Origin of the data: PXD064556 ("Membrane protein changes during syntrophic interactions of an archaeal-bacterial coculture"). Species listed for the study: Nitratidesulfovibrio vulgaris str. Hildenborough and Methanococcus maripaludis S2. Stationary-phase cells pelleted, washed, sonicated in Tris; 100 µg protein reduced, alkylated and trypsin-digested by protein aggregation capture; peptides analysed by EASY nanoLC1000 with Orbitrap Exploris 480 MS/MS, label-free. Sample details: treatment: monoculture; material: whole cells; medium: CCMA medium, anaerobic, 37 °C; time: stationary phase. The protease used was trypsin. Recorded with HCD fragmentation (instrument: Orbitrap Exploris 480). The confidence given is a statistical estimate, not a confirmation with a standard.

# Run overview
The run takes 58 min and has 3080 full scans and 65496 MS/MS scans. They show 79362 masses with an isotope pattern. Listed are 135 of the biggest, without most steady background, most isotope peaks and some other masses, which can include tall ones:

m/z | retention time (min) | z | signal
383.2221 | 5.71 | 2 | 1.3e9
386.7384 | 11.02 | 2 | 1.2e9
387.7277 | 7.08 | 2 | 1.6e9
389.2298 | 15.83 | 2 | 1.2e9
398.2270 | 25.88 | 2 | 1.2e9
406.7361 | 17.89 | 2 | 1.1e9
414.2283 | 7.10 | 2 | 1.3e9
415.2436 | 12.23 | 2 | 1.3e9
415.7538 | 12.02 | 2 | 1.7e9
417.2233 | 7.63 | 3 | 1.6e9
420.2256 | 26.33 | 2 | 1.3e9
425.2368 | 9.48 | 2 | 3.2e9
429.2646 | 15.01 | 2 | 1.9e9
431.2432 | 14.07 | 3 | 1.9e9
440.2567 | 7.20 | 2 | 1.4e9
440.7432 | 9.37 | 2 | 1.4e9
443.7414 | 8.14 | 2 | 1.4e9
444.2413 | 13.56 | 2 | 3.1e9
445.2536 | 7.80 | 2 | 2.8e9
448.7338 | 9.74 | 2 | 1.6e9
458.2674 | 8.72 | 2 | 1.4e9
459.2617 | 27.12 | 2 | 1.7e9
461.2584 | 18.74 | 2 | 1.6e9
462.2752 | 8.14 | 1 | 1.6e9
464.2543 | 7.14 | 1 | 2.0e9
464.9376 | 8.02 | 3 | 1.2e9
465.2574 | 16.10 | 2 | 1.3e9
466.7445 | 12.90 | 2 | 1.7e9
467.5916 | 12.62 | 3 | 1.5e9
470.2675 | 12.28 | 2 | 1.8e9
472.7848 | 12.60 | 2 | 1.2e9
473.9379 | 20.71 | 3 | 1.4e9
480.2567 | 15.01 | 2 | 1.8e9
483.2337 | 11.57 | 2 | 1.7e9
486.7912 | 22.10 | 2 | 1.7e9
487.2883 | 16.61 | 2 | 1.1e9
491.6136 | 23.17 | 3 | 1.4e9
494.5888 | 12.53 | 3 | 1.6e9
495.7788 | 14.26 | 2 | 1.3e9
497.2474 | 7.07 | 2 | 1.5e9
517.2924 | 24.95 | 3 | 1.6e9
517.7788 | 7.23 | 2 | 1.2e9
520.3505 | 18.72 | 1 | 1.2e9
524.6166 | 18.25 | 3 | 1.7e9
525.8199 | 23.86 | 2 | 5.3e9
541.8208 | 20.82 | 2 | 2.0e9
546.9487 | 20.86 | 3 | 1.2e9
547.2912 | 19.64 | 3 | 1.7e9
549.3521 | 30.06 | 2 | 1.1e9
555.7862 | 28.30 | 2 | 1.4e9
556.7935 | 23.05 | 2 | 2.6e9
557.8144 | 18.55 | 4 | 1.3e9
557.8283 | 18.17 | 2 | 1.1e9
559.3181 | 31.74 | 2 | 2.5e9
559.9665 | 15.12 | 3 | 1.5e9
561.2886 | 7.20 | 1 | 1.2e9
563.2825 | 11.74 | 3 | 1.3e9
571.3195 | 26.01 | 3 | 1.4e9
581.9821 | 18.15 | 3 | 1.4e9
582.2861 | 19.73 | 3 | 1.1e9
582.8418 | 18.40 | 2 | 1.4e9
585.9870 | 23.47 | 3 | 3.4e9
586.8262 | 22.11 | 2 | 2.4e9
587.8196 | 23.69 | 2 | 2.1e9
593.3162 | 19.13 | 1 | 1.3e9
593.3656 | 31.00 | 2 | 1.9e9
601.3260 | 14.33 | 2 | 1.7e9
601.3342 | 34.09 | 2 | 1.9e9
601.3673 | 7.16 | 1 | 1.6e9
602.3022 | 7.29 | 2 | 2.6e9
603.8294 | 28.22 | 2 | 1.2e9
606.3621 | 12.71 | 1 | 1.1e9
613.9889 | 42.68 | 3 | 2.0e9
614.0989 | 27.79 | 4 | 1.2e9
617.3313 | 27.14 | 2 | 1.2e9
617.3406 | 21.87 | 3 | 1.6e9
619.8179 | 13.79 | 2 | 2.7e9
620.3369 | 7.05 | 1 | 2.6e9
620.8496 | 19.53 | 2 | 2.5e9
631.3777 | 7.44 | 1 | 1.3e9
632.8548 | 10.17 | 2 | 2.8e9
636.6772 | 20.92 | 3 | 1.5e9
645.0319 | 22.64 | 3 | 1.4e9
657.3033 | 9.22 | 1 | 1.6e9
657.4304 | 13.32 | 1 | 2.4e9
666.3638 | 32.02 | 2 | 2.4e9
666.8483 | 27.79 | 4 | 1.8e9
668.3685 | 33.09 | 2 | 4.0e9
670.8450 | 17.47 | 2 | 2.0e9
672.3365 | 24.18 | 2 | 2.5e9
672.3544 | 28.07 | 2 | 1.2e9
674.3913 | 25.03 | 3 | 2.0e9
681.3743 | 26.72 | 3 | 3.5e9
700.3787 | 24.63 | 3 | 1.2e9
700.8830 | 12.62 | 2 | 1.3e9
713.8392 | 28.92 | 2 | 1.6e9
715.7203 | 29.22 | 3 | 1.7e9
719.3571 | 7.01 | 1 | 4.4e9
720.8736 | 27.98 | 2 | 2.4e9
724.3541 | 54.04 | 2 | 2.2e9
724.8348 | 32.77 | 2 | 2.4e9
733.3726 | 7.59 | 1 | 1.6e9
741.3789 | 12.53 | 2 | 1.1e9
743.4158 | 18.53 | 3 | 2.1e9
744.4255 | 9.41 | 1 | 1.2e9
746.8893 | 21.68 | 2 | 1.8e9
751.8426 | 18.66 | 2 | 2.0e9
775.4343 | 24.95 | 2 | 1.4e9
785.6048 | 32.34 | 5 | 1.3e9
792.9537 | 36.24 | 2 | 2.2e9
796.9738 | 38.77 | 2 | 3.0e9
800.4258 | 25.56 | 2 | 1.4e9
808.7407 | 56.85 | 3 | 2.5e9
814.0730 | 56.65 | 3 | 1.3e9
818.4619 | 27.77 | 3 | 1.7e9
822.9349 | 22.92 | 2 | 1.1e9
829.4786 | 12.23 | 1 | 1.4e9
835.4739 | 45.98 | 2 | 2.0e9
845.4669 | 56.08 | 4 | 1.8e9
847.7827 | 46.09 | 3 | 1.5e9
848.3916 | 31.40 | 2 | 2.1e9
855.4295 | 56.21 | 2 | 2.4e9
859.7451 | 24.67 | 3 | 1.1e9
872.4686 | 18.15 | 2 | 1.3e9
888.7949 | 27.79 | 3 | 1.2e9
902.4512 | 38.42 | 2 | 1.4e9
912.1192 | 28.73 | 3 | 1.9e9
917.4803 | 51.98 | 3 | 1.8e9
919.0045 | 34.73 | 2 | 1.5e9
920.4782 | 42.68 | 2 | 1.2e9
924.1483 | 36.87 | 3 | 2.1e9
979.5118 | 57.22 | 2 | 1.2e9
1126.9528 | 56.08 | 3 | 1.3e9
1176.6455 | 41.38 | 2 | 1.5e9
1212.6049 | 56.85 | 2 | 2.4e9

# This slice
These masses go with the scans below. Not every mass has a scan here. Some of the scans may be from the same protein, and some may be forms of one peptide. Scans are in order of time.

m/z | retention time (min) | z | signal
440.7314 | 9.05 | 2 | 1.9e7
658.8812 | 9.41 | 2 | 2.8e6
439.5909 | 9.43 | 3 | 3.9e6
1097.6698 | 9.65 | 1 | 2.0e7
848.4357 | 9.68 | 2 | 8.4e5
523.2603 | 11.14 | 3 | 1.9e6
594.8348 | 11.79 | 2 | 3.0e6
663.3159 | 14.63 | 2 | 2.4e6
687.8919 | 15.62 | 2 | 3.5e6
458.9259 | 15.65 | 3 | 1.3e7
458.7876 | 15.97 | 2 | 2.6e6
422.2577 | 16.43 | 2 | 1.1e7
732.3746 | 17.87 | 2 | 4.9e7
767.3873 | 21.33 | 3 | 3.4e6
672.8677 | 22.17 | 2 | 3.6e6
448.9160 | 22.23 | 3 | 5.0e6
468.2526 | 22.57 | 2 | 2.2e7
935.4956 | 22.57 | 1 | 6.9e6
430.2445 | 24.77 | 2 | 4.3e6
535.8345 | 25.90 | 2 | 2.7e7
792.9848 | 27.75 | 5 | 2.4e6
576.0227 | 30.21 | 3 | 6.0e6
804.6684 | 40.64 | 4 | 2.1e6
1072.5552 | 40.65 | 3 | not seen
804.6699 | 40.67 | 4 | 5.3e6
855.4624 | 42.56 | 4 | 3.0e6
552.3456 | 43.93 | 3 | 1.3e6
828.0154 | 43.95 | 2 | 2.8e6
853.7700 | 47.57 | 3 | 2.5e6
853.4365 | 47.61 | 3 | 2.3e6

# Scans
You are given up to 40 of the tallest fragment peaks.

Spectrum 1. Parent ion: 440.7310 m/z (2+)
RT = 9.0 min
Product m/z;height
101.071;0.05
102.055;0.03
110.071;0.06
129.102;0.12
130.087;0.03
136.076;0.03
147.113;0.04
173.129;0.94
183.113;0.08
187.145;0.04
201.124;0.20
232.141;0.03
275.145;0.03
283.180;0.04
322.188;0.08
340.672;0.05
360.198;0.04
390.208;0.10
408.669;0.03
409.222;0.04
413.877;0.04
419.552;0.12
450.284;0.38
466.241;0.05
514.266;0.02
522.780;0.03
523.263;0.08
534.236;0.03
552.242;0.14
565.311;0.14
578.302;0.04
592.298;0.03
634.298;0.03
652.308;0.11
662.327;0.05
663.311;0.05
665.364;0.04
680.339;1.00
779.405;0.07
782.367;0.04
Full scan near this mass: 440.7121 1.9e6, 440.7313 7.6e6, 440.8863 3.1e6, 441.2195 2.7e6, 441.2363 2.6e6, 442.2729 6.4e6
Ion assignments: 147.113 -> y1, 450.284 -> y3, 565.311 -> y4, 680.339 -> y5, 340.672 -> y5^2+, 779.405 -> y6, 390.208 -> y6^2+, 201.124 -> b2, 129.102 -> y1-H2O, 130.087 -> y1-NH3, 662.327 -> y5-H2O, 663.311 -> y5-NH3, 183.113 -> b2-H2O, 173.129 -> a2, 534.236 -> DDFR internal
Hits:
1) TVDDFRK, probability 99%
Source protein: Imidazole glycerol phosphate synthase subunit HisF (hisF, P62454)

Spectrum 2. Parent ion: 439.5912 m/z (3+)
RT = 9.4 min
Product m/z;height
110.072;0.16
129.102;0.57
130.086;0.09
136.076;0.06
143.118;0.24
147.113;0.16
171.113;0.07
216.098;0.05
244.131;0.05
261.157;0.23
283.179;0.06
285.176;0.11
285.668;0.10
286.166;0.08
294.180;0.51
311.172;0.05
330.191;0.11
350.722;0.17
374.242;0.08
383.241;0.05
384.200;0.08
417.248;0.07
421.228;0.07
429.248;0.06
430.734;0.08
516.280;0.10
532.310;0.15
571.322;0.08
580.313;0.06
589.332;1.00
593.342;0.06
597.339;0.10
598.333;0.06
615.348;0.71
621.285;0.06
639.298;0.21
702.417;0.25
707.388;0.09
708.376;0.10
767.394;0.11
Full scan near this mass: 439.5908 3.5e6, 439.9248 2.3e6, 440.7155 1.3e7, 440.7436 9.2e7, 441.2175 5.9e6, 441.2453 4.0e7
Ion assignments: 147.113 -> y1, 261.157 -> y2, 374.242 -> y3, 532.310 -> y5, 589.332 -> y6, 702.417 -> y7, 129.102 -> b2^2+, 429.248 -> b4, 516.280 -> b5, 615.348 -> b6, 130.086 -> y1-NH3, 244.131 -> y2-NH3, 571.322 -> y6-H2O, 286.166 -> y6-H2O^2+, 597.339 -> b6-H2O, 143.118 -> IG-CO internal, 171.113 -> IG internal, 216.098 -> GGT internal
Hits:
1) KKGDSVIGGTINK, probability 99%
Source protein: Haloacid dehalogenase/epoxide hydrolase:ATPase, E1-E2 type:Heavy metal transport/detoxification protein (MMP1165, Q6LY28)

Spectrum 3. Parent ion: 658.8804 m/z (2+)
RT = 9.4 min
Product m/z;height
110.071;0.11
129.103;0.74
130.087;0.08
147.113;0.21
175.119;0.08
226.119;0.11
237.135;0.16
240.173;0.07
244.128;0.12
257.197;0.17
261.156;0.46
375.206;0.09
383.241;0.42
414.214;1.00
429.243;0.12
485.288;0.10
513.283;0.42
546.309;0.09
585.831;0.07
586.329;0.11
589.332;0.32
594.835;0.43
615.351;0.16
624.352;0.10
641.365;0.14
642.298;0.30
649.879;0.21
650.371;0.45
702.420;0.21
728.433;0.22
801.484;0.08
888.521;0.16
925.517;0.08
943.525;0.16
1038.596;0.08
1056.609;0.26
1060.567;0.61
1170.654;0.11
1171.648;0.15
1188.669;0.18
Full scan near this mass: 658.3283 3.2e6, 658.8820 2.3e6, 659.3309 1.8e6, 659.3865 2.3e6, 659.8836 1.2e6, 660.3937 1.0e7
The same neutral mass as scan 2, in a different charge state and at about the same time. Recurring here: scan 2's b4, b6, y1, y2, y6 and y7.
Ion assignments: 147.113 -> y1, 261.156 -> y2, 589.332 -> y6, 702.420 -> y7, 801.484 -> y8, 888.521 -> y9, 1060.567 -> y11, 1188.669 -> y12, 594.835 -> y12^2+, 257.197 -> b2, 429.243 -> b4, 615.351 -> b6, 728.433 -> b7, 943.525 -> b10, 1056.609 -> b11, 1170.654 -> b12, 585.831 -> b12^2+, 129.103 -> y1-H2O, 130.087 -> y1-NH3, 244.128 -> y2-NH3, 1171.648 -> y12-NH3, 586.329 -> y12-NH3^2+, 240.173 -> b2-NH3, 925.517 -> b10-H2O, 1038.596 -> b11-H2O, 649.879 -> p-H2O^2+, 650.371 -> p-NH3^2+
Hits:
1) KKGDSVIGGTINK, probability 99%
Source protein: Haloacid dehalogenase/epoxide hydrolase:ATPase, E1-E2 type:Heavy metal transport/detoxification protein (MMP1165, Q6LY28)

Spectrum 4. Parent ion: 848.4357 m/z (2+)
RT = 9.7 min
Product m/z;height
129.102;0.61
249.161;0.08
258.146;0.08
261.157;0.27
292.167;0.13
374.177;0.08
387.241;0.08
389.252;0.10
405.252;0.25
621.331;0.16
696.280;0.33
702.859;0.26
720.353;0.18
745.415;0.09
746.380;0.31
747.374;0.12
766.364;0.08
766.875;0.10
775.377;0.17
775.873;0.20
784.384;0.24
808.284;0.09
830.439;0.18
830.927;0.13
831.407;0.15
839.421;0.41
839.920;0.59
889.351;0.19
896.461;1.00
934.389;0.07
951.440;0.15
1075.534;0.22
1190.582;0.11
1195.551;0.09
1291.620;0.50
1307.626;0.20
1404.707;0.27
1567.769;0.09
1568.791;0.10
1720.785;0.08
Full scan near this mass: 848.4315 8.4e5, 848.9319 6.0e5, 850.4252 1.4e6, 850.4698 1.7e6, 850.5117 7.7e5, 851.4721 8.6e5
Ion assignments: 261.157 -> y2, 389.252 -> y3, 745.415 -> y6, 1075.534 -> y9, 1190.582 -> y10, 1291.620 -> y11, 1404.707 -> y12, 702.859 -> y12^2+, 1567.769 -> y13, 784.384 -> y13^2+, 292.167 -> b2, 405.252 -> b3, 621.331 -> b5, 951.440 -> b8, 1307.626 -> b11, 775.377 -> b13^2+, 129.102 -> y1-H2O, 775.873 -> y13-NH3^2+, 387.241 -> b3-H2O, 766.364 -> b13-H2O^2+, 766.875 -> b13-NH3^2+, 839.421 -> p-H2O^2+, 839.920 -> p-NH3^2+
Hits:
1) KYITDSQDENLKNK, probability 99%
Source protein: Imidazole glycerol phosphate synthase subunit HisF (hisF, P62454)

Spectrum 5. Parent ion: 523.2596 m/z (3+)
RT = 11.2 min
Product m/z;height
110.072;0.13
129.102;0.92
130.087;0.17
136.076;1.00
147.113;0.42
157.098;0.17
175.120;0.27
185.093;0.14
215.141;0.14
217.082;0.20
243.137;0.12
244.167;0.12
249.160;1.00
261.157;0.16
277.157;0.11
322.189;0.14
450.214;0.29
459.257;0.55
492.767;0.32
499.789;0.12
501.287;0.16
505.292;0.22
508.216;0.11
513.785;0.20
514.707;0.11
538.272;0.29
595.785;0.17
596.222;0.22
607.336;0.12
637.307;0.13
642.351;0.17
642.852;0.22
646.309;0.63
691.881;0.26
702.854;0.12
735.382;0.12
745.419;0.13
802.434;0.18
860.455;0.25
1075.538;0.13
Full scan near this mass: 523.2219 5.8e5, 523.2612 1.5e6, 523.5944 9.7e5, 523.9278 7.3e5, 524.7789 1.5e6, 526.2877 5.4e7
Compared with scan 4, the neutral mass is about 128.10 Da lighter. Recurring here: scan 4's y2, y6, y9 and y12^2+. Moved by the same mass: that scan's b3 to 277.157 (b2 here).
Ion assignments: 147.113 -> y1, 261.157 -> y2, 745.419 -> y6, 860.455 -> y7, 1075.538 -> y9, 538.272 -> y9^2+, 595.785 -> y10^2+, 646.309 -> y11^2+, 702.854 -> y12^2+, 277.157 -> b2, 129.102 -> y1-H2O, 130.087 -> y1-NH3, 637.307 -> y11-H2O^2+, 249.160 -> a2, 215.141 -> IT internal, 217.082 -> TD internal, 136.076 -> imm(Y)
Hits:
1) YITDSQDENLKNK, probability 99%
Source protein: Imidazole glycerol phosphate synthase subunit HisF (hisF, P62454)

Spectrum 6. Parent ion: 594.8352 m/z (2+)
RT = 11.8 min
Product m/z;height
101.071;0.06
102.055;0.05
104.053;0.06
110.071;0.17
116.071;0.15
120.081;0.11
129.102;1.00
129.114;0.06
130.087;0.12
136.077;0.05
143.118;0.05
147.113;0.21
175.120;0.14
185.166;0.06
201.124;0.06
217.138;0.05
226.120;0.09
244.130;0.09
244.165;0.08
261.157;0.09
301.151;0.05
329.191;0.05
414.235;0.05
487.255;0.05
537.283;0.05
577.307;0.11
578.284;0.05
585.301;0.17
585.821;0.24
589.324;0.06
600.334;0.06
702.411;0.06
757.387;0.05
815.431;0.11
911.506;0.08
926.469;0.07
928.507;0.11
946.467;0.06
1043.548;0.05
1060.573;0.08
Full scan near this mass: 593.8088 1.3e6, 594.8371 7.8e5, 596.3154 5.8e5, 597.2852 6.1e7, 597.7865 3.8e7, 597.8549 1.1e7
Compared with scan 3, the neutral mass is about 128.09 Da lighter. Shared peaks include scan 3's y1, y2, y6, y7 and y11. Moved by the same mass: that scan's b4 to 301.151 (b3 here), b6 to 487.255 (b5 here), b7 to 600.334 (b6 here), b10 to 815.431 (b9 here), b11 to 928.507 (b10 here).
Ion assignments: 147.113 -> y1, 261.157 -> y2, 589.324 -> y6, 702.411 -> y7, 1060.573 -> y11, 301.151 -> b3, 487.255 -> b5, 600.334 -> b6, 815.431 -> b9, 928.507 -> b10, 129.102 -> y1-H2O, 130.087 -> y1-NH3, 244.130 -> y2-NH3, 1043.548 -> y11-NH3, 585.821 -> p-H2O^2+
Hits:
1) KGDSVIGGTINK, probability 99%
Source protein: Haloacid dehalogenase/epoxide hydrolase:ATPase, E1-E2 type:Heavy metal transport/detoxification protein (MMP1165, Q6LY28)

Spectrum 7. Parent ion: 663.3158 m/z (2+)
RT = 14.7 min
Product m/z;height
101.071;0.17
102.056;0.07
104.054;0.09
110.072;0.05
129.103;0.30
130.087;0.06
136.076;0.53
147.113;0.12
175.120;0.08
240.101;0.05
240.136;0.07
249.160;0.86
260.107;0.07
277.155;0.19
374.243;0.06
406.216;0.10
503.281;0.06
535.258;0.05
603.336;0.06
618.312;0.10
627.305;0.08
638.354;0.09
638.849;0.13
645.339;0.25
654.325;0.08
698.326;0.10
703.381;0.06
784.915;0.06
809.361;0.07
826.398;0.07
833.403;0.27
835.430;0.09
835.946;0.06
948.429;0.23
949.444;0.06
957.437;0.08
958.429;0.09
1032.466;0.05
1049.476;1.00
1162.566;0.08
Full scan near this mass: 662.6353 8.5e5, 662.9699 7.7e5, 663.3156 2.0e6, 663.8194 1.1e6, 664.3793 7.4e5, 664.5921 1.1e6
Against scan 5, this peptide measures about 242.14 Da lighter. Recurring here: that scan's b2 and y1. Shifted by that mass: scan 5's y6 to 503.281 (y4 here), y7 to 618.312 (y5 here), y9 to 833.403 (y7 here).
Ion assignments: 147.113 -> y1, 374.243 -> y3, 503.281 -> y4, 618.312 -> y5, 833.403 -> y7, 948.429 -> y8, 1049.476 -> y9, 1162.566 -> y10, 277.155 -> b2, 129.103 -> y1-H2O, 130.087 -> y1-NH3, 249.160 -> a2, 101.071 -> imm(Q), 102.056 -> imm(E), 136.076 -> imm(Y)
Hits:
1) YITDSQDENLK, probability 99%
Source protein: Imidazole glycerol phosphate synthase subunit HisF (hisF, P62454)

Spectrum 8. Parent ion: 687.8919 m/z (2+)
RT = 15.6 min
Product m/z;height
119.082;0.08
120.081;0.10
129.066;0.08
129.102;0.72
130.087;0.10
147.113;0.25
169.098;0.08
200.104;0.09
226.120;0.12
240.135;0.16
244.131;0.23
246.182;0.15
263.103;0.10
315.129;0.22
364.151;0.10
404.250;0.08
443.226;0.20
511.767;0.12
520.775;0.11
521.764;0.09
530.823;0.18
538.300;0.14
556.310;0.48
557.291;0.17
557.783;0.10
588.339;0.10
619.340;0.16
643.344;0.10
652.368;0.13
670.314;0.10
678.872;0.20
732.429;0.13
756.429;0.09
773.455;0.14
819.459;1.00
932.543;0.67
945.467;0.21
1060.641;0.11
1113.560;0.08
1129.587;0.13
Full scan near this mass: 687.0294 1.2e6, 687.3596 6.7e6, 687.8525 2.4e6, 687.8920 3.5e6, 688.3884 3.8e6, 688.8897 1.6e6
Ion assignments: 147.113 -> y1, 246.182 -> y2, 404.250 -> y4, 619.340 -> y6, 732.429 -> y7, 819.459 -> y8, 932.543 -> y9, 1060.641 -> y10, 530.823 -> y10^2+, 588.339 -> y11^2+, 652.368 -> y13^2+, 129.066 -> b2, 200.104 -> b3, 315.129 -> b4, 443.226 -> b5, 556.310 -> b6, 643.344 -> b7, 756.429 -> b8, 1129.587 -> b12, 129.102 -> y1-H2O, 130.087 -> y1-NH3, 538.300 -> b6-H2O, 520.775 -> b11-H2O^2+, 678.872 -> p-H2O^2+, 244.131 -> DK internal
Hits:
1) AGADKISINTSAVK, probability 90%
Source protein: Imidazole glycerol phosphate synthase subunit HisF (hisF, P62454)

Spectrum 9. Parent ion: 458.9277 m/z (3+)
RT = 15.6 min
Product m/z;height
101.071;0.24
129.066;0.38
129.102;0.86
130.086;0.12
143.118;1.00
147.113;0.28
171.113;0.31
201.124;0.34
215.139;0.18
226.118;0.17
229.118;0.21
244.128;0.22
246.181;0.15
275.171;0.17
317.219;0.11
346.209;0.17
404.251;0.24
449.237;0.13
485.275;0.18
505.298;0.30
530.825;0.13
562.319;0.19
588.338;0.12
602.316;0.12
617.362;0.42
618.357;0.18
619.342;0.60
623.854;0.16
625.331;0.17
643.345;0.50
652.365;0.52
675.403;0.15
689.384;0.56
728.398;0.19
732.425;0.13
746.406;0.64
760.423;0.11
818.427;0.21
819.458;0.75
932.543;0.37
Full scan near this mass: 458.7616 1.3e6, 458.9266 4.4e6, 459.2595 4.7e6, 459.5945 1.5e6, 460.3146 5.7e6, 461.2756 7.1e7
The same neutral mass as scan 8, in a different charge state and at about the same time. Recurring here: scan 8's y4, y6, y7, y8, y9, y10^2+, y11^2+ and y13^2+.
Ion assignments: 147.113 -> y1, 246.181 -> y2, 317.219 -> y3, 404.251 -> y4, 505.298 -> y5, 619.342 -> y6, 732.425 -> y7, 819.458 -> y8, 932.543 -> y9, 530.825 -> y10^2+, 588.338 -> y11^2+, 623.854 -> y12^2+, 652.365 -> y13^2+, 129.066 -> b2, 643.345 -> b7, 129.102 -> y1-H2O, 130.086 -> y1-NH3, 602.316 -> y6-NH3, 625.331 -> b7-H2O, 101.071 -> a2, 143.118 -> AV-CO internal, 171.113 -> AV internal, 201.124 -> IS internal, 244.128 -> DK internal
Hits:
1) AGADKISINTSAVK, probability 99%
Source protein: Imidazole glycerol phosphate synthase subunit HisF (hisF, P62454)

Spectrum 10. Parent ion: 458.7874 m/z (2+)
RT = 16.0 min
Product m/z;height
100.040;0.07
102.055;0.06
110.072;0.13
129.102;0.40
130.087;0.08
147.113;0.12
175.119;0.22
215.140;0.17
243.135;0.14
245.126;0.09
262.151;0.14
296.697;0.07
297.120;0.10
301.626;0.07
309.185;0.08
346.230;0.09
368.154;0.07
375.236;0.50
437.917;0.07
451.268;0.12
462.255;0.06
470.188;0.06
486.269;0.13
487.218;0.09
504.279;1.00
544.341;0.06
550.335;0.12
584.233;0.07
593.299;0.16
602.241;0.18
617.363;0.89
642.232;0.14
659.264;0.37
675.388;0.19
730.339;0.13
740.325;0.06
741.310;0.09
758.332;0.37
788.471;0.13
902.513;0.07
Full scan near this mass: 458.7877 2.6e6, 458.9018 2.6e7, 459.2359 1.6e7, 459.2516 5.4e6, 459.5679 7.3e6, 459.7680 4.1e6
Ion assignments: 147.113 -> y1, 544.341 -> y5, 675.388 -> y6, 788.471 -> y7, 129.102 -> y1-H2O, 130.087 -> y1-NH3
Hits:
1) KLMGLQVK, probability 85%
Source protein: Haloacid dehalogenase/epoxide hydrolase:ATPase, E1-E2 type:Heavy metal transport/detoxification protein (MMP1165, Q6LY28)
Likely co-fragmented peptide: KDENDGVIEISR [z=3] - 175.119 -> y1, 262.151 -> y2, 375.236 -> y3, 487.218 -> b4, 504.279 -> y4, 602.241 -> b5, 617.363 -> y5, 659.264 -> b6, 758.332 -> b7

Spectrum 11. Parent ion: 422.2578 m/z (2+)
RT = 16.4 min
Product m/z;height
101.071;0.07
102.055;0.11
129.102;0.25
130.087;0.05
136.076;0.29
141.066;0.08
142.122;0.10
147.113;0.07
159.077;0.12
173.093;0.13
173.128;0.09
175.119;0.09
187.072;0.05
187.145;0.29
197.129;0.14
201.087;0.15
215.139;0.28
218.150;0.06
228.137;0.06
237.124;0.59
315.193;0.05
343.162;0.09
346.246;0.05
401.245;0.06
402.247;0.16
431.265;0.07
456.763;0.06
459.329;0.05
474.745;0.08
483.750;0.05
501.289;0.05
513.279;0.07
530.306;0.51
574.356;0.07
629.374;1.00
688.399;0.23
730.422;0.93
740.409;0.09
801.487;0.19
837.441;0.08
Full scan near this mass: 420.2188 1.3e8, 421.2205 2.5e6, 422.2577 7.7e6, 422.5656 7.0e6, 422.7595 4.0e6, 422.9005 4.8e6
Ion assignments: 175.119 -> y1, 402.247 -> y3, 530.306 -> y4, 629.374 -> y5, 315.193 -> y5^2+, 730.422 -> y6, 215.139 -> b2, 513.279 -> y4-NH3, 197.129 -> b2-H2O, 187.145 -> a2, 228.137 -> VQ internal, 101.071 -> imm(Q)
Hits:
1) ITVQNLR, probability 95%
Source protein: Haloacid dehalogenase/epoxide hydrolase:ATPase, E1-E2 type:Heavy metal transport/detoxification protein (MMP1165, Q6LY28)
Likely co-fragmented peptide: TYAEINDLKAK [z=3] - 147.113 -> y1, 218.150 -> y2, 346.246 -> y3, 459.329 -> y4, 574.356 -> y5, 688.399 -> y6, 801.487 -> y7

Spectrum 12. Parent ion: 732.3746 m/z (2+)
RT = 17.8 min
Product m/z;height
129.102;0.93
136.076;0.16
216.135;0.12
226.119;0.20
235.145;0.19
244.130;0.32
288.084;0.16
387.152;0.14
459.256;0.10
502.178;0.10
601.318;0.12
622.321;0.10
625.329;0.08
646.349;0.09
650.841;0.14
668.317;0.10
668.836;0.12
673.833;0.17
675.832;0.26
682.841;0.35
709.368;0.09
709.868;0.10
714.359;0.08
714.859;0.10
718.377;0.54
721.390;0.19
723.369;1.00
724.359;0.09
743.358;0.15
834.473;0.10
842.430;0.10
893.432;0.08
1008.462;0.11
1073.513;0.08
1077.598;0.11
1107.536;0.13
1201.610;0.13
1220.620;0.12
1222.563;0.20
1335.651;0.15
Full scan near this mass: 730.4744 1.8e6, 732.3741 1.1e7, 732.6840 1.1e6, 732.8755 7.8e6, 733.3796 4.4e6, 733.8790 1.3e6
Ion assignments: -
Hits: no peptide assigned

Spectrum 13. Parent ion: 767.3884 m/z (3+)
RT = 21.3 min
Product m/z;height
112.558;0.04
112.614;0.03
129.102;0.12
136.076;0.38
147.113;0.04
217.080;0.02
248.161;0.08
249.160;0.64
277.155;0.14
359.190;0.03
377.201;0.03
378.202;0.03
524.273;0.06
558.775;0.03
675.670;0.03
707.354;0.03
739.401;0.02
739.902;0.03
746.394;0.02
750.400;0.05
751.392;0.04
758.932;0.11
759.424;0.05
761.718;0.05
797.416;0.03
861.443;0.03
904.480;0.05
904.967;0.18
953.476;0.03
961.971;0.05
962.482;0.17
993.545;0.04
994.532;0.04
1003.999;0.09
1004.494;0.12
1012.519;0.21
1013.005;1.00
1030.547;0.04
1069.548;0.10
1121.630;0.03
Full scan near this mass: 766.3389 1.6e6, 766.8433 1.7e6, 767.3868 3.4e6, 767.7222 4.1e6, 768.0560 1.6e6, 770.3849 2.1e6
Against scan 5, the neutral mass is about 732.39 Da heavier. Recurring here: scan 5's b2 and y1. Moved by the same mass, divided by the ion's charge: that scan's y2 to 993.545 (y8 here), y9^2+ to 904.480 (y15^2+ here), y10^2+ to 961.971 (y16^2+ here), y11^2+ to 1012.519 (y17^2+ here).
Ion assignments: 147.113 -> y1, 248.161 -> y2, 377.201 -> y3, 524.273 -> y4, 751.392 -> y6, 993.545 -> y8, 1121.630 -> y9, 739.401 -> y12^2+, 904.480 -> y15^2+, 961.971 -> y16^2+, 1012.519 -> y17^2+, 277.155 -> b2, 378.202 -> b3, 962.482 -> b16^2+, 129.102 -> y1-H2O, 359.190 -> y3-H2O, 1003.999 -> y17-NH3^2+, 953.476 -> b16-H2O^2+, 249.160 -> a2, 761.718 -> p-NH3^3+, 217.080 -> TD internal, 136.076 -> imm(Y), 739.902 -> y12^2+ 13C, 1004.494 -> y17-NH3^2+ 13C
Hits:
1) YITDSQDENLKNKNIFETK, probability 99%
Source protein: Imidazole glycerol phosphate synthase subunit HisF (hisF, P62454)

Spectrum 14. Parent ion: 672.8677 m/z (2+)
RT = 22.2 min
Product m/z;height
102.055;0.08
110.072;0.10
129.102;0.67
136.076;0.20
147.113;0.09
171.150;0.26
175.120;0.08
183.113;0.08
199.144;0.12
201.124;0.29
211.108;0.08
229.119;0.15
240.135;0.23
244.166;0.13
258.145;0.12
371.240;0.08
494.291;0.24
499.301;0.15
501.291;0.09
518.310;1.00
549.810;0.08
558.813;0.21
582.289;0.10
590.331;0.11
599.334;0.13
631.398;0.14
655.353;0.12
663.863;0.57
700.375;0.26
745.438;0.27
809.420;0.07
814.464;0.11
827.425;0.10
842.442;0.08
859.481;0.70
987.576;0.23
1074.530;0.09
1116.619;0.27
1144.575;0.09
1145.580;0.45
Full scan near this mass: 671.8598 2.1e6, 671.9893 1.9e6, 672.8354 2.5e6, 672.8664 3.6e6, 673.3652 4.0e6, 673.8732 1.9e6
Ion assignments: 518.310 -> y4, 631.398 -> y5, 745.438 -> y6, 859.481 -> y7, 987.576 -> y8, 494.291 -> y8^2+, 1116.619 -> y9, 558.813 -> y9^2+, 229.119 -> b2, 827.425 -> b7, 590.331 -> b10^2+, 549.810 -> y9-H2O^2+, 211.108 -> b2-H2O, 582.289 -> b5-H2O, 809.420 -> b7-H2O, 102.055 -> a1, 201.124 -> a2, 663.863 -> p-H2O^2+, 240.135 -> EK-H2O internal, 258.145 -> EK internal
Hits:
1) EVEKNNIPVRF, probability 99%
Source protein: Imidazole glycerol phosphate synthase subunit HisF (hisF, P62454)

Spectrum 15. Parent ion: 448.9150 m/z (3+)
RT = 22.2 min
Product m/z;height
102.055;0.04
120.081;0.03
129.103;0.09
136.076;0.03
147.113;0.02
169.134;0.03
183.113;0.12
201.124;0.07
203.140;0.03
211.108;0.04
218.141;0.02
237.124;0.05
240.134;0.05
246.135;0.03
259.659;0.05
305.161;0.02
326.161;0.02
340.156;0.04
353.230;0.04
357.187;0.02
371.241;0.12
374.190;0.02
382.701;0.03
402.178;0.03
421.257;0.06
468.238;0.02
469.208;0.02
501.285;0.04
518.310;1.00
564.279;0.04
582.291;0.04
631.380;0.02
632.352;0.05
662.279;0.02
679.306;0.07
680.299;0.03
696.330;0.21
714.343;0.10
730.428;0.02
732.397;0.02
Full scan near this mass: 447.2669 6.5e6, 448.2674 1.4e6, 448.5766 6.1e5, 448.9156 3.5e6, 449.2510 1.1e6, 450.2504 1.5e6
Ion assignments: 421.257 -> y3, 518.310 -> y4, 259.659 -> y4^2+, 714.343 -> b6, 305.161 -> y2-NH3, 501.285 -> y4-NH3, 211.108 -> b2-H2O, 582.291 -> b5-H2O, 696.330 -> b6-H2O, 102.055 -> a1, 201.124 -> a2, 353.230 -> PVR internal, 357.187 -> KNN internal, 120.081 -> imm(F)
Hits:
1) EVEKNNIPVRF, probability 90%
Source protein: Imidazole glycerol phosphate synthase subunit HisF (hisF, P62454)

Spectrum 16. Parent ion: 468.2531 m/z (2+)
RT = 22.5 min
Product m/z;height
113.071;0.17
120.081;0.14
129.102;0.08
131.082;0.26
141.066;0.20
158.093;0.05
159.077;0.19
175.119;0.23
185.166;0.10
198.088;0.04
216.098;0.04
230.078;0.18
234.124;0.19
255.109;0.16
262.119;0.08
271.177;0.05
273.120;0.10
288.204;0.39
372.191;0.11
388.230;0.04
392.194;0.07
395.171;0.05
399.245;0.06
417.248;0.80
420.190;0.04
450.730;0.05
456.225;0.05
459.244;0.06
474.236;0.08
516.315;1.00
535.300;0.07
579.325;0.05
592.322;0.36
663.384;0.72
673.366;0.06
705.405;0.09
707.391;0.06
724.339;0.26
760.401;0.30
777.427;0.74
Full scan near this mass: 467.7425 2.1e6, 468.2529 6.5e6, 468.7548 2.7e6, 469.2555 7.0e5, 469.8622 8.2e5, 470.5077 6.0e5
Ion assignments: 175.119 -> y1, 288.204 -> y2, 417.248 -> y3, 516.315 -> y4, 663.384 -> y5, 777.427 -> y6, 159.077 -> b2, 273.120 -> b3, 420.190 -> b4, 158.093 -> y1-NH3, 271.177 -> y2-NH3, 760.401 -> y6-NH3, 141.066 -> b2-H2O, 255.109 -> b3-H2O, 131.082 -> a2, 392.194 -> a4, 459.244 -> p-H2O^2+, 198.088 -> TN-H2O internal, 216.098 -> TN internal, 234.124 -> NF-CO internal, 262.119 -> NF internal, 120.081 -> imm(F)
Hits:
1) GTNFVELR, probability 99%
Source protein: Imidazole glycerol phosphate synthase subunit HisF (hisF, P62454)

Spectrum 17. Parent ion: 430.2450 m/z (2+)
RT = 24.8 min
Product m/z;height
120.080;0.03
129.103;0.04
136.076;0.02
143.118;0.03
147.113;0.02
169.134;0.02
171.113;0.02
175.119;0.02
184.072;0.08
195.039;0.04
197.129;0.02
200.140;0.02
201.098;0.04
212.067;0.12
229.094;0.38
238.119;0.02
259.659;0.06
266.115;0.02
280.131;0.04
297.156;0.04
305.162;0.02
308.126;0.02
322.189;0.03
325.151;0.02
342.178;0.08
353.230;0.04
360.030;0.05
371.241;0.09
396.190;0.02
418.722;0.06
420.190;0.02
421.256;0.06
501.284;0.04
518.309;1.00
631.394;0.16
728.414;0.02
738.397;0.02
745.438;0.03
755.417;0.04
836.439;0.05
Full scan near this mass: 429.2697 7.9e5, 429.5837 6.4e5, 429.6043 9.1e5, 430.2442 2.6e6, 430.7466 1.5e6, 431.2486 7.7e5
Against scan 14, this peptide measures about 485.25 Da lighter. Recurring here: scan 14's y4, y5 and y6. Moved by the same mass: scan 14's b7 to 342.178 (b3 here).
Ion assignments: 322.189 -> y2, 421.256 -> y3, 518.309 -> y4, 259.659 -> y4^2+, 631.394 -> y5, 745.438 -> y6, 229.094 -> b2, 342.178 -> b3, 305.162 -> y2-NH3, 501.284 -> y4-NH3, 728.414 -> y6-NH3, 212.067 -> b2-NH3, 325.151 -> b3-NH3, 201.098 -> a2, 169.134 -> PV-CO internal, 197.129 -> PV internal, 353.230 -> PVR internal, 120.080 -> imm(F)
Hits:
1) NNIPVRF, probability 99%
Source protein: Imidazole glycerol phosphate synthase subunit HisF (hisF, P62454)

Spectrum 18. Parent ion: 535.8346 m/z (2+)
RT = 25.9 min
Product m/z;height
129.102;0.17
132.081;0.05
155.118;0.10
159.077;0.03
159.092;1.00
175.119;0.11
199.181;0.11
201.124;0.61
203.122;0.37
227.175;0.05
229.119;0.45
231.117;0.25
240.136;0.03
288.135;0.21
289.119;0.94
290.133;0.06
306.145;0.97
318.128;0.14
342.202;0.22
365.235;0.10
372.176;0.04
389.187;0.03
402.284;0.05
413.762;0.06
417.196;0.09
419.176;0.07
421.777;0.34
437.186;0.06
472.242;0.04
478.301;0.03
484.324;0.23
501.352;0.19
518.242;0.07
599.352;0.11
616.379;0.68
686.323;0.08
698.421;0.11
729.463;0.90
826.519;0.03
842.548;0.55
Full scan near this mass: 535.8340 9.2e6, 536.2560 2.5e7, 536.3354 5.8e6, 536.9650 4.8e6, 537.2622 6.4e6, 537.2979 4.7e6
Ion assignments: 175.119 -> y1, 402.284 -> y3, 501.352 -> y4, 616.379 -> y5, 729.463 -> y6, 365.235 -> y6^2+, 842.548 -> y7, 421.777 -> y7^2+, 229.119 -> b2, 342.202 -> b3, 484.324 -> y4-NH3, 599.352 -> y5-NH3, 201.124 -> a2, 199.181 -> II-CO internal, 227.175 -> II internal
Hits:
1) DIIIDVVKR, probability 99%
Source protein: Imidazole glycerol phosphate synthase subunit HisF (hisF, P62454)

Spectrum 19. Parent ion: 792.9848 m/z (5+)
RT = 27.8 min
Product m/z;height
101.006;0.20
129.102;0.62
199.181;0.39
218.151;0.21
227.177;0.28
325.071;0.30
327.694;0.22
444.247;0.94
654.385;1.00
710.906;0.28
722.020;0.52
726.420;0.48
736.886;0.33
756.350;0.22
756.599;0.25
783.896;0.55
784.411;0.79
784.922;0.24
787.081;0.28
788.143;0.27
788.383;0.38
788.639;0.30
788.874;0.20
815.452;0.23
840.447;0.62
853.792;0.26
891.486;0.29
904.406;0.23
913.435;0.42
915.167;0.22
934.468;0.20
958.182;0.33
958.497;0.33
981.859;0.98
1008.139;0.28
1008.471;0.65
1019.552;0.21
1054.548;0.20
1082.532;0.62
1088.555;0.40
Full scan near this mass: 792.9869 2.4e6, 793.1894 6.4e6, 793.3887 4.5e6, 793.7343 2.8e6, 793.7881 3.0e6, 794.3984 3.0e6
Ion assignments: -
Hits: no peptide assigned

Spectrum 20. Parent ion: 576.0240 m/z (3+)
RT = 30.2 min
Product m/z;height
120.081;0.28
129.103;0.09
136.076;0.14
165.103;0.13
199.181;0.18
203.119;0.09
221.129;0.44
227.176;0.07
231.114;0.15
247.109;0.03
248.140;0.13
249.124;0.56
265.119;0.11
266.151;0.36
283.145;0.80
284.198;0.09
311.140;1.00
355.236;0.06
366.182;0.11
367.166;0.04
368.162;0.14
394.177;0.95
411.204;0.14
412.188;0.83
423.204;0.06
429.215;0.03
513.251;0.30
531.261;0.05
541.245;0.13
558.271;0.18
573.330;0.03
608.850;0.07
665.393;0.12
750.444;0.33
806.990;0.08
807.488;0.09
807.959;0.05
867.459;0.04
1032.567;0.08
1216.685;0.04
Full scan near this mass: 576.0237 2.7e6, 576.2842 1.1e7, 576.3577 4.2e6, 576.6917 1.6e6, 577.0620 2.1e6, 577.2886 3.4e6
Ion assignments: 1032.567 -> y9, 573.330 -> y10^2+, 1216.685 -> y11, 608.850 -> y11^2+, 665.393 -> y12^2+, 750.444 -> y14^2+, 806.990 -> y15^2+, 227.176 -> b2, 284.198 -> b3, 129.103 -> y1-H2O, 199.181 -> a2, 807.488 -> y15^2+ 13C
Hits:
1) ILGIIAISDKIKENAK, probability 60%
2) IIGIIAISDKIKENAK, probability 30%
Leucine and isoleucine cannot be told apart here.
Source protein: Haloacid dehalogenase/epoxide hydrolase:ATPase, E1-E2 type:Heavy metal transport/detoxification protein (MMP1165, Q6LY28)

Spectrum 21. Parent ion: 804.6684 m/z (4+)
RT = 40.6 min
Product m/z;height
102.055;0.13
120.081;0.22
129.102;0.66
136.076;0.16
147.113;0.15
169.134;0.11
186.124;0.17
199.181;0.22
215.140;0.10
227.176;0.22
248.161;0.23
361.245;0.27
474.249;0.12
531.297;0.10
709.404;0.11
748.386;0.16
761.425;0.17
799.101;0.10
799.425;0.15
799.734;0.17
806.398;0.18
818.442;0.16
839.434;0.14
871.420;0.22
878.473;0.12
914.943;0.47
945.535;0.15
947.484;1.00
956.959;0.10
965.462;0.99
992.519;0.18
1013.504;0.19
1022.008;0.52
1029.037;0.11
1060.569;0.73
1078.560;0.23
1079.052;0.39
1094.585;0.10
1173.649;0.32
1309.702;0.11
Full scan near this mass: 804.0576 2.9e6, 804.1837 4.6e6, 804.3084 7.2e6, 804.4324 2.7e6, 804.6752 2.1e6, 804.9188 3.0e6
Ion assignments: 147.113 -> y1, 248.161 -> y2, 361.245 -> y3, 1309.702 -> y12, 748.386 -> y14^2+, 871.420 -> y16^2+, 914.943 -> y17^2+, 965.462 -> y18^2+, 1022.008 -> y19^2+, 761.425 -> b7, 818.442 -> b8, 947.484 -> b9, 474.249 -> b9^2+, 1060.569 -> b10, 1173.649 -> b11, 129.102 -> y1-H2O, 199.181 -> IL-CO internal, 215.140 -> LT internal, 227.176 -> IL internal, 102.055 -> imm(E), 136.076 -> imm(Y)
Hits:
1) KVEYLGAGEILLTSMDADGTKDGYDLVLTK, probability 90%
Source protein: Imidazole glycerol phosphate synthase subunit HisF (hisF, P62454)

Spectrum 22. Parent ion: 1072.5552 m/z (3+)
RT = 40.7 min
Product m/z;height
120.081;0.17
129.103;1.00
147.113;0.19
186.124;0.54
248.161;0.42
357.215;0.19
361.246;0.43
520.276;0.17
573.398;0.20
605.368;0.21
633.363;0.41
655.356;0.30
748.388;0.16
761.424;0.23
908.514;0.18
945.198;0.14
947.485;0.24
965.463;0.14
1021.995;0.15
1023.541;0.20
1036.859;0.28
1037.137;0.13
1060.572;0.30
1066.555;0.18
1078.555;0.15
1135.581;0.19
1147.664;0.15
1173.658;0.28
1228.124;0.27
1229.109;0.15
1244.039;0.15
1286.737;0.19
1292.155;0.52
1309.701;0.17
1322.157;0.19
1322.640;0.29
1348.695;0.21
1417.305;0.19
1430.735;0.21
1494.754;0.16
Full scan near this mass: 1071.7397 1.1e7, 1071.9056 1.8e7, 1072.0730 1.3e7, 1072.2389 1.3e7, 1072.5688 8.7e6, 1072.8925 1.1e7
The same neutral mass as scan 21, at another charge and at about the same time. Recurring here: scan 21's b10, b11, y1, y2, y3, y12, y14^2+ and y18^2+.
Ion assignments: 147.113 -> y1, 248.161 -> y2, 361.246 -> y3, 573.398 -> y5, 908.514 -> y8, 1023.541 -> y9, 1309.701 -> y12, 655.356 -> y12^2+, 748.388 -> y14^2+, 965.463 -> y18^2+, 1078.555 -> y20^2+, 1228.124 -> y23^2+, 1292.155 -> y25^2+, 1348.695 -> y26^2+, 1494.754 -> y28^2+, 357.215 -> b3, 520.276 -> b4, 633.363 -> b5, 761.424 -> b7, 947.485 -> b9, 1060.572 -> b10, 1173.658 -> b11, 1286.737 -> b12, 129.103 -> y1-H2O, 605.368 -> a5, 1066.555 -> p-H2O^3+
Hits:
1) KVEYLGAGEILLTSMDADGTKDGYDLVLTK, probability 99%
Source protein: Imidazole glycerol phosphate synthase subunit HisF (hisF, P62454)

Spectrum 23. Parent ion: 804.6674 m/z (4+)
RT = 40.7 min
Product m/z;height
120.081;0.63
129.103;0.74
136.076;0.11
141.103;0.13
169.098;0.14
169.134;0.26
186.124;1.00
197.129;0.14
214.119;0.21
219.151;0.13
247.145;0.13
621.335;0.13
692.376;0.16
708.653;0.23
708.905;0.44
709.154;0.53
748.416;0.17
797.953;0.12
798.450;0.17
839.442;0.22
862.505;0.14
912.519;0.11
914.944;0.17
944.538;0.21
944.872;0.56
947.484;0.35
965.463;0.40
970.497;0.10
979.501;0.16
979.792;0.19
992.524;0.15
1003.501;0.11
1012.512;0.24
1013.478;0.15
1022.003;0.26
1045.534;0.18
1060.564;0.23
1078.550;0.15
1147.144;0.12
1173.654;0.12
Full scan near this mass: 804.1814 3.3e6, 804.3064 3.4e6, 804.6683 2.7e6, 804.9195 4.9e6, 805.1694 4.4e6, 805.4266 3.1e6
The same neutral mass as scan 22, at another charge and at about the same time. Shared peaks include that scan's b9, b10, b11, y18^2+ and y20^2+.
Ion assignments: 914.944 -> y17^2+, 965.463 -> y18^2+, 1022.003 -> y19^2+, 1078.550 -> y20^2+, 947.484 -> b9, 1060.564 -> b10, 1173.654 -> b11, 129.103 -> y1-H2O, 1013.478 -> y19-NH3^2+, 136.076 -> imm(Y)
Hits:
1) KVEYLGAGEILLTSMDADGTKDGYDLVLTK, probability 60%
Source protein: Imidazole glycerol phosphate synthase subunit HisF (hisF, P62454), if the peptide is right

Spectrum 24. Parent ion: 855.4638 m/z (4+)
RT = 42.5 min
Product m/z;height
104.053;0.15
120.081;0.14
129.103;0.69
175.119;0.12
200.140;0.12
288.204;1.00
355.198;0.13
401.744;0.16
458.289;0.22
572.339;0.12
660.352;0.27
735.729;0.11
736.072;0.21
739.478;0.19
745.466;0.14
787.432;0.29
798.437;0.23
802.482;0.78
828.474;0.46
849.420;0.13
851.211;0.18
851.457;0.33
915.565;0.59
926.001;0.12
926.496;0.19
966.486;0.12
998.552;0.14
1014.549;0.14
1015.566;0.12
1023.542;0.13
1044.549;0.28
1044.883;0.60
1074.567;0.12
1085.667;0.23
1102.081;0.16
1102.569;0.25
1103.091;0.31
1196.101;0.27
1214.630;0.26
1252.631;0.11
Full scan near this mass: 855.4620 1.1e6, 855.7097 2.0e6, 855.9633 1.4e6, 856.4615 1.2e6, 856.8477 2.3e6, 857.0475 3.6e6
Ion assignments: 175.119 -> y1, 288.204 -> y2, 745.466 -> y6, 802.482 -> y7, 401.744 -> y7^2+, 915.565 -> y8, 458.289 -> y8^2+, 1085.667 -> y10, 926.001 -> y17^2+, 1103.091 -> y20^2+, 735.729 -> y20^3+, 200.140 -> b2, 798.437 -> b7, 998.552 -> b9, 1214.630 -> b11, 966.486 -> b17^2+, 1196.101 -> b22^2+, 1252.631 -> b23^2+, 1044.549 -> b29^3+, 851.211 -> p-NH3^4+, 355.198 -> PEK internal, 104.053 -> imm(M), 120.081 -> imm(F), 851.457 -> p-NH3^4+ 13C, 926.496 -> y17^2+ 13C, 1044.883 -> b29^3+ 13C
Hits:
1) KAEELNISLSEPEKFESITGMGIIGTLKDLR, probability 90%
Source protein: Haloacid dehalogenase/epoxide hydrolase:ATPase, E1-E2 type:Heavy metal transport/detoxification protein (MMP1165, Q6LY28)

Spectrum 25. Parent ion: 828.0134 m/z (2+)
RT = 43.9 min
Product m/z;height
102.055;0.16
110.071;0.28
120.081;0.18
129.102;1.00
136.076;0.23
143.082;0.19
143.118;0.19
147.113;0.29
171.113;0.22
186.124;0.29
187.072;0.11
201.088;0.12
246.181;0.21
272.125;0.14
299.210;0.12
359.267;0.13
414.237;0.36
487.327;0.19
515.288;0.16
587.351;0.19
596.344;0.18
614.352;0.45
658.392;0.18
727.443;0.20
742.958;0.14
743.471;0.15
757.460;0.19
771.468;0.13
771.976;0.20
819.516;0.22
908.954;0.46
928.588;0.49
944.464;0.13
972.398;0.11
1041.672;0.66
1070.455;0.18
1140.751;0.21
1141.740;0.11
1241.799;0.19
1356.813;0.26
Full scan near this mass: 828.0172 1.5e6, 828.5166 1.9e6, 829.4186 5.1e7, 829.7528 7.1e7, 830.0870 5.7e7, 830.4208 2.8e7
Ion assignments: 147.113 -> y1, 246.181 -> y2, 359.267 -> y3, 487.327 -> y4, 928.588 -> y8, 1041.672 -> y9, 1140.751 -> y10, 1241.799 -> y11, 1356.813 -> y12, 742.958 -> y13^2+, 771.468 -> y14^2+, 171.113 -> b2, 299.210 -> b3, 414.237 -> b4, 515.288 -> b5, 614.352 -> b6, 727.443 -> b7, 129.102 -> y1-H2O, 596.344 -> b6-H2O, 143.118 -> a2, 819.516 -> p-NH3^2+, 186.124 -> GK internal, 771.976 -> y14^2+ 13C
Hits:
1) IGKDTVLSQIIQLVK, probability 99%
Source protein: Haloacid dehalogenase/epoxide hydrolase:ATPase, E1-E2 type:Heavy metal transport/detoxification protein (MMP1165, Q6LY28)

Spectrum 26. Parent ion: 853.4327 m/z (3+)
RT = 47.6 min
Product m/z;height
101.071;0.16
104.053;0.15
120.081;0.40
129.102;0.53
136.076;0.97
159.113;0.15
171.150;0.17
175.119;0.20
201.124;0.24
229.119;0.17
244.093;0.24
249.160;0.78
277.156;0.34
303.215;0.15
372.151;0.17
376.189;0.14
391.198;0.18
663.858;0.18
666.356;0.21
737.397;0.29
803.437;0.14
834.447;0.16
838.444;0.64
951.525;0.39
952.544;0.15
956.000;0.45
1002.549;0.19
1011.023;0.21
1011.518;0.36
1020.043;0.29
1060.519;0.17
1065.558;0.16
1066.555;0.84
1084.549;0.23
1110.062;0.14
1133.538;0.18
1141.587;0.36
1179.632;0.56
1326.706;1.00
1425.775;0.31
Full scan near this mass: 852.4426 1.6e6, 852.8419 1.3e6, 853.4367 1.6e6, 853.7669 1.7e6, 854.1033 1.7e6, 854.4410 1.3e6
Ion assignments: 175.119 -> y1, 303.215 -> y2, 666.356 -> y5, 737.397 -> y6, 838.444 -> y7, 951.525 -> y8, 1066.555 -> y9, 1179.632 -> y10, 1326.706 -> y11, 663.858 -> y11^2+, 1425.775 -> y12, 956.000 -> y17^2+, 1084.549 -> y19^2+, 277.156 -> b2, 391.198 -> b3, 1011.023 -> y18-H2O^2+, 1011.518 -> y18-NH3^2+, 249.160 -> a2, 201.124 -> LD-CO internal, 229.119 -> LD internal, 244.093 -> NE internal, 372.151 -> NEQ internal, 376.189 -> FLD internal, 101.071 -> imm(Q), 120.081 -> imm(F), 136.076 -> imm(Y)
Hits:
1) IYNEQGADELVFLDITASFEKR, probability 99%
Source protein: Imidazole glycerol phosphate synthase subunit HisF (hisF, P62454)

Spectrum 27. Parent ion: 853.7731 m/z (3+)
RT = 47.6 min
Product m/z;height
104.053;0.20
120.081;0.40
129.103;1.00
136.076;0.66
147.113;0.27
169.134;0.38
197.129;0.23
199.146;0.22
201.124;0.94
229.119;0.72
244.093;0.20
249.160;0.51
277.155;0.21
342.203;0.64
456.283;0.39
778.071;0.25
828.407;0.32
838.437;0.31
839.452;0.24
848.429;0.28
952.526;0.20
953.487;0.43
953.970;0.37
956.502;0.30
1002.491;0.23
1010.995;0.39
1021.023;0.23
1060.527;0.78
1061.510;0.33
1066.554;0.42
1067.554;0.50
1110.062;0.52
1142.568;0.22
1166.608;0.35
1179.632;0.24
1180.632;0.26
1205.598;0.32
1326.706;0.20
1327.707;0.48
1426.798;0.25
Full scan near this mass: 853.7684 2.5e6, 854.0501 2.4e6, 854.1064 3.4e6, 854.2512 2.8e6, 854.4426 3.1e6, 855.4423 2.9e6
Ion assignments: 838.437 -> y7, 1066.554 -> y9, 1179.632 -> y10, 1326.706 -> y11, 277.155 -> b2, 249.160 -> a2, 120.081 -> imm(F), 136.076 -> imm(Y), 1067.554 -> y9 13C, 1180.632 -> y10 13C, 1327.707 -> y11 13C
Hits:
1) IYNEQGADELVFLDITASFEKR at M+1, probability 55%
Source protein: Imidazole glycerol phosphate synthase subunit HisF (hisF, P62454), if the peptide is right

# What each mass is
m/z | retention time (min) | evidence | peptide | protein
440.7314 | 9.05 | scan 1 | TVDDFRK | hisF
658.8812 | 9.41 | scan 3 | KKGDSVIGGTINK | Haloacid dehalogenase/epoxide hydrolase:ATPase, E1-E2 type:Heavy metal transport/detoxification protein (Q6LY28)
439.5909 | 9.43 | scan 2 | KKGDSVIGGTINK | Haloacid dehalogenase/epoxide hydrolase:ATPase, E1-E2 type:Heavy metal transport/detoxification protein (Q6LY28)
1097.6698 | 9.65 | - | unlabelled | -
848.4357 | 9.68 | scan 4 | KYITDSQDENLKNK | hisF
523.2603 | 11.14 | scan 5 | YITDSQDENLKNK | hisF
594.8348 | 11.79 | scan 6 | KGDSVIGGTINK | Haloacid dehalogenase/epoxide hydrolase:ATPase, E1-E2 type:Heavy metal transport/detoxification protein (Q6LY28)
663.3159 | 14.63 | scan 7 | YITDSQDENLK | hisF
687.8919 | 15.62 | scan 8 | AGADKISINTSAVK | hisF
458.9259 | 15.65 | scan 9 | AGADKISINTSAVK | hisF
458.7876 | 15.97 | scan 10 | KLMGLQVK | Haloacid dehalogenase/epoxide hydrolase:ATPase, E1-E2 type:Heavy metal transport/detoxification protein (Q6LY28)
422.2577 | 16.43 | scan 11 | ITVQNLR | Haloacid dehalogenase/epoxide hydrolase:ATPase, E1-E2 type:Heavy metal transport/detoxification protein (Q6LY28)
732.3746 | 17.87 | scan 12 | unlabelled | -
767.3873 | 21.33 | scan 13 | YITDSQDENLKNKNIFETK | hisF
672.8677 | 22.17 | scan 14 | EVEKNNIPVRF | hisF
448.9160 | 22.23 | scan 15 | EVEKNNIPVRF | hisF
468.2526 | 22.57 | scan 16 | GTNFVELR | hisF
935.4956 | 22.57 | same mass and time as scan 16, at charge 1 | GTNFVELR | hisF
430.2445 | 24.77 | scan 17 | NNIPVRF | hisF
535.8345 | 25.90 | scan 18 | DIIIDVVKR | hisF
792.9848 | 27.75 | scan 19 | unlabelled | -
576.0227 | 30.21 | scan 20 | ILGIIAISDKIKENAK (I or L uncertain) | Haloacid dehalogenase/epoxide hydrolase:ATPase, E1-E2 type:Heavy metal transport/detoxification protein (Q6LY28)
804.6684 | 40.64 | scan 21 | KVEYLGAGEILLTSMDADGTKDGYDLVLTK | hisF
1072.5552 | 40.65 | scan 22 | KVEYLGAGEILLTSMDADGTKDGYDLVLTK | hisF
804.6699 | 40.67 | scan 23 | KVEYLGAGEILLTSMDADGTKDGYDLVLTK (uncertain) | hisF, if the peptide is right
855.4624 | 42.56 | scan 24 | KAEELNISLSEPEKFESITGMGIIGTLKDLR | Haloacid dehalogenase/epoxide hydrolase:ATPase, E1-E2 type:Heavy metal transport/detoxification protein (Q6LY28)
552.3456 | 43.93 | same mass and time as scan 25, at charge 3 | IGKDTVLSQIIQLVK | Haloacid dehalogenase/epoxide hydrolase:ATPase, E1-E2 type:Heavy metal transport/detoxification protein (Q6LY28)
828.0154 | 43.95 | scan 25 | IGKDTVLSQIIQLVK | Haloacid dehalogenase/epoxide hydrolase:ATPase, E1-E2 type:Heavy metal transport/detoxification protein (Q6LY28)
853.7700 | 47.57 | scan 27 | IYNEQGADELVFLDITASFEKR at M+1 (uncertain) | hisF, if the peptide is right
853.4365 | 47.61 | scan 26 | IYNEQGADELVFLDITASFEKR | hisF

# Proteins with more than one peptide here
- Scans 1, 4, 5, 7, 8, 9, 13, 14, 15, 16, 17, 18, 21, 22 and 26: 12 peptides of Imidazole glycerol phosphate synthase subunit HisF (hisF, P62454). These scans cover residues 20-27, 38-68, 85-91, 95-108, 134-153, 180-209 and 262-272 of its 272 residues. Scans 23 and 27 may belong here too.
- Scans 2, 3, 6, 10, 11, 20, 24 and 25: 7 peptides of Haloacid dehalogenase/epoxide hydrolase:ATPase, E1-E2 type:Heavy metal transport/detoxification protein (MMP1165, Q6LY28). These scans cover residues 205-212, 272-284, 295-309, 455-485 and 528-550 of its 723 residues.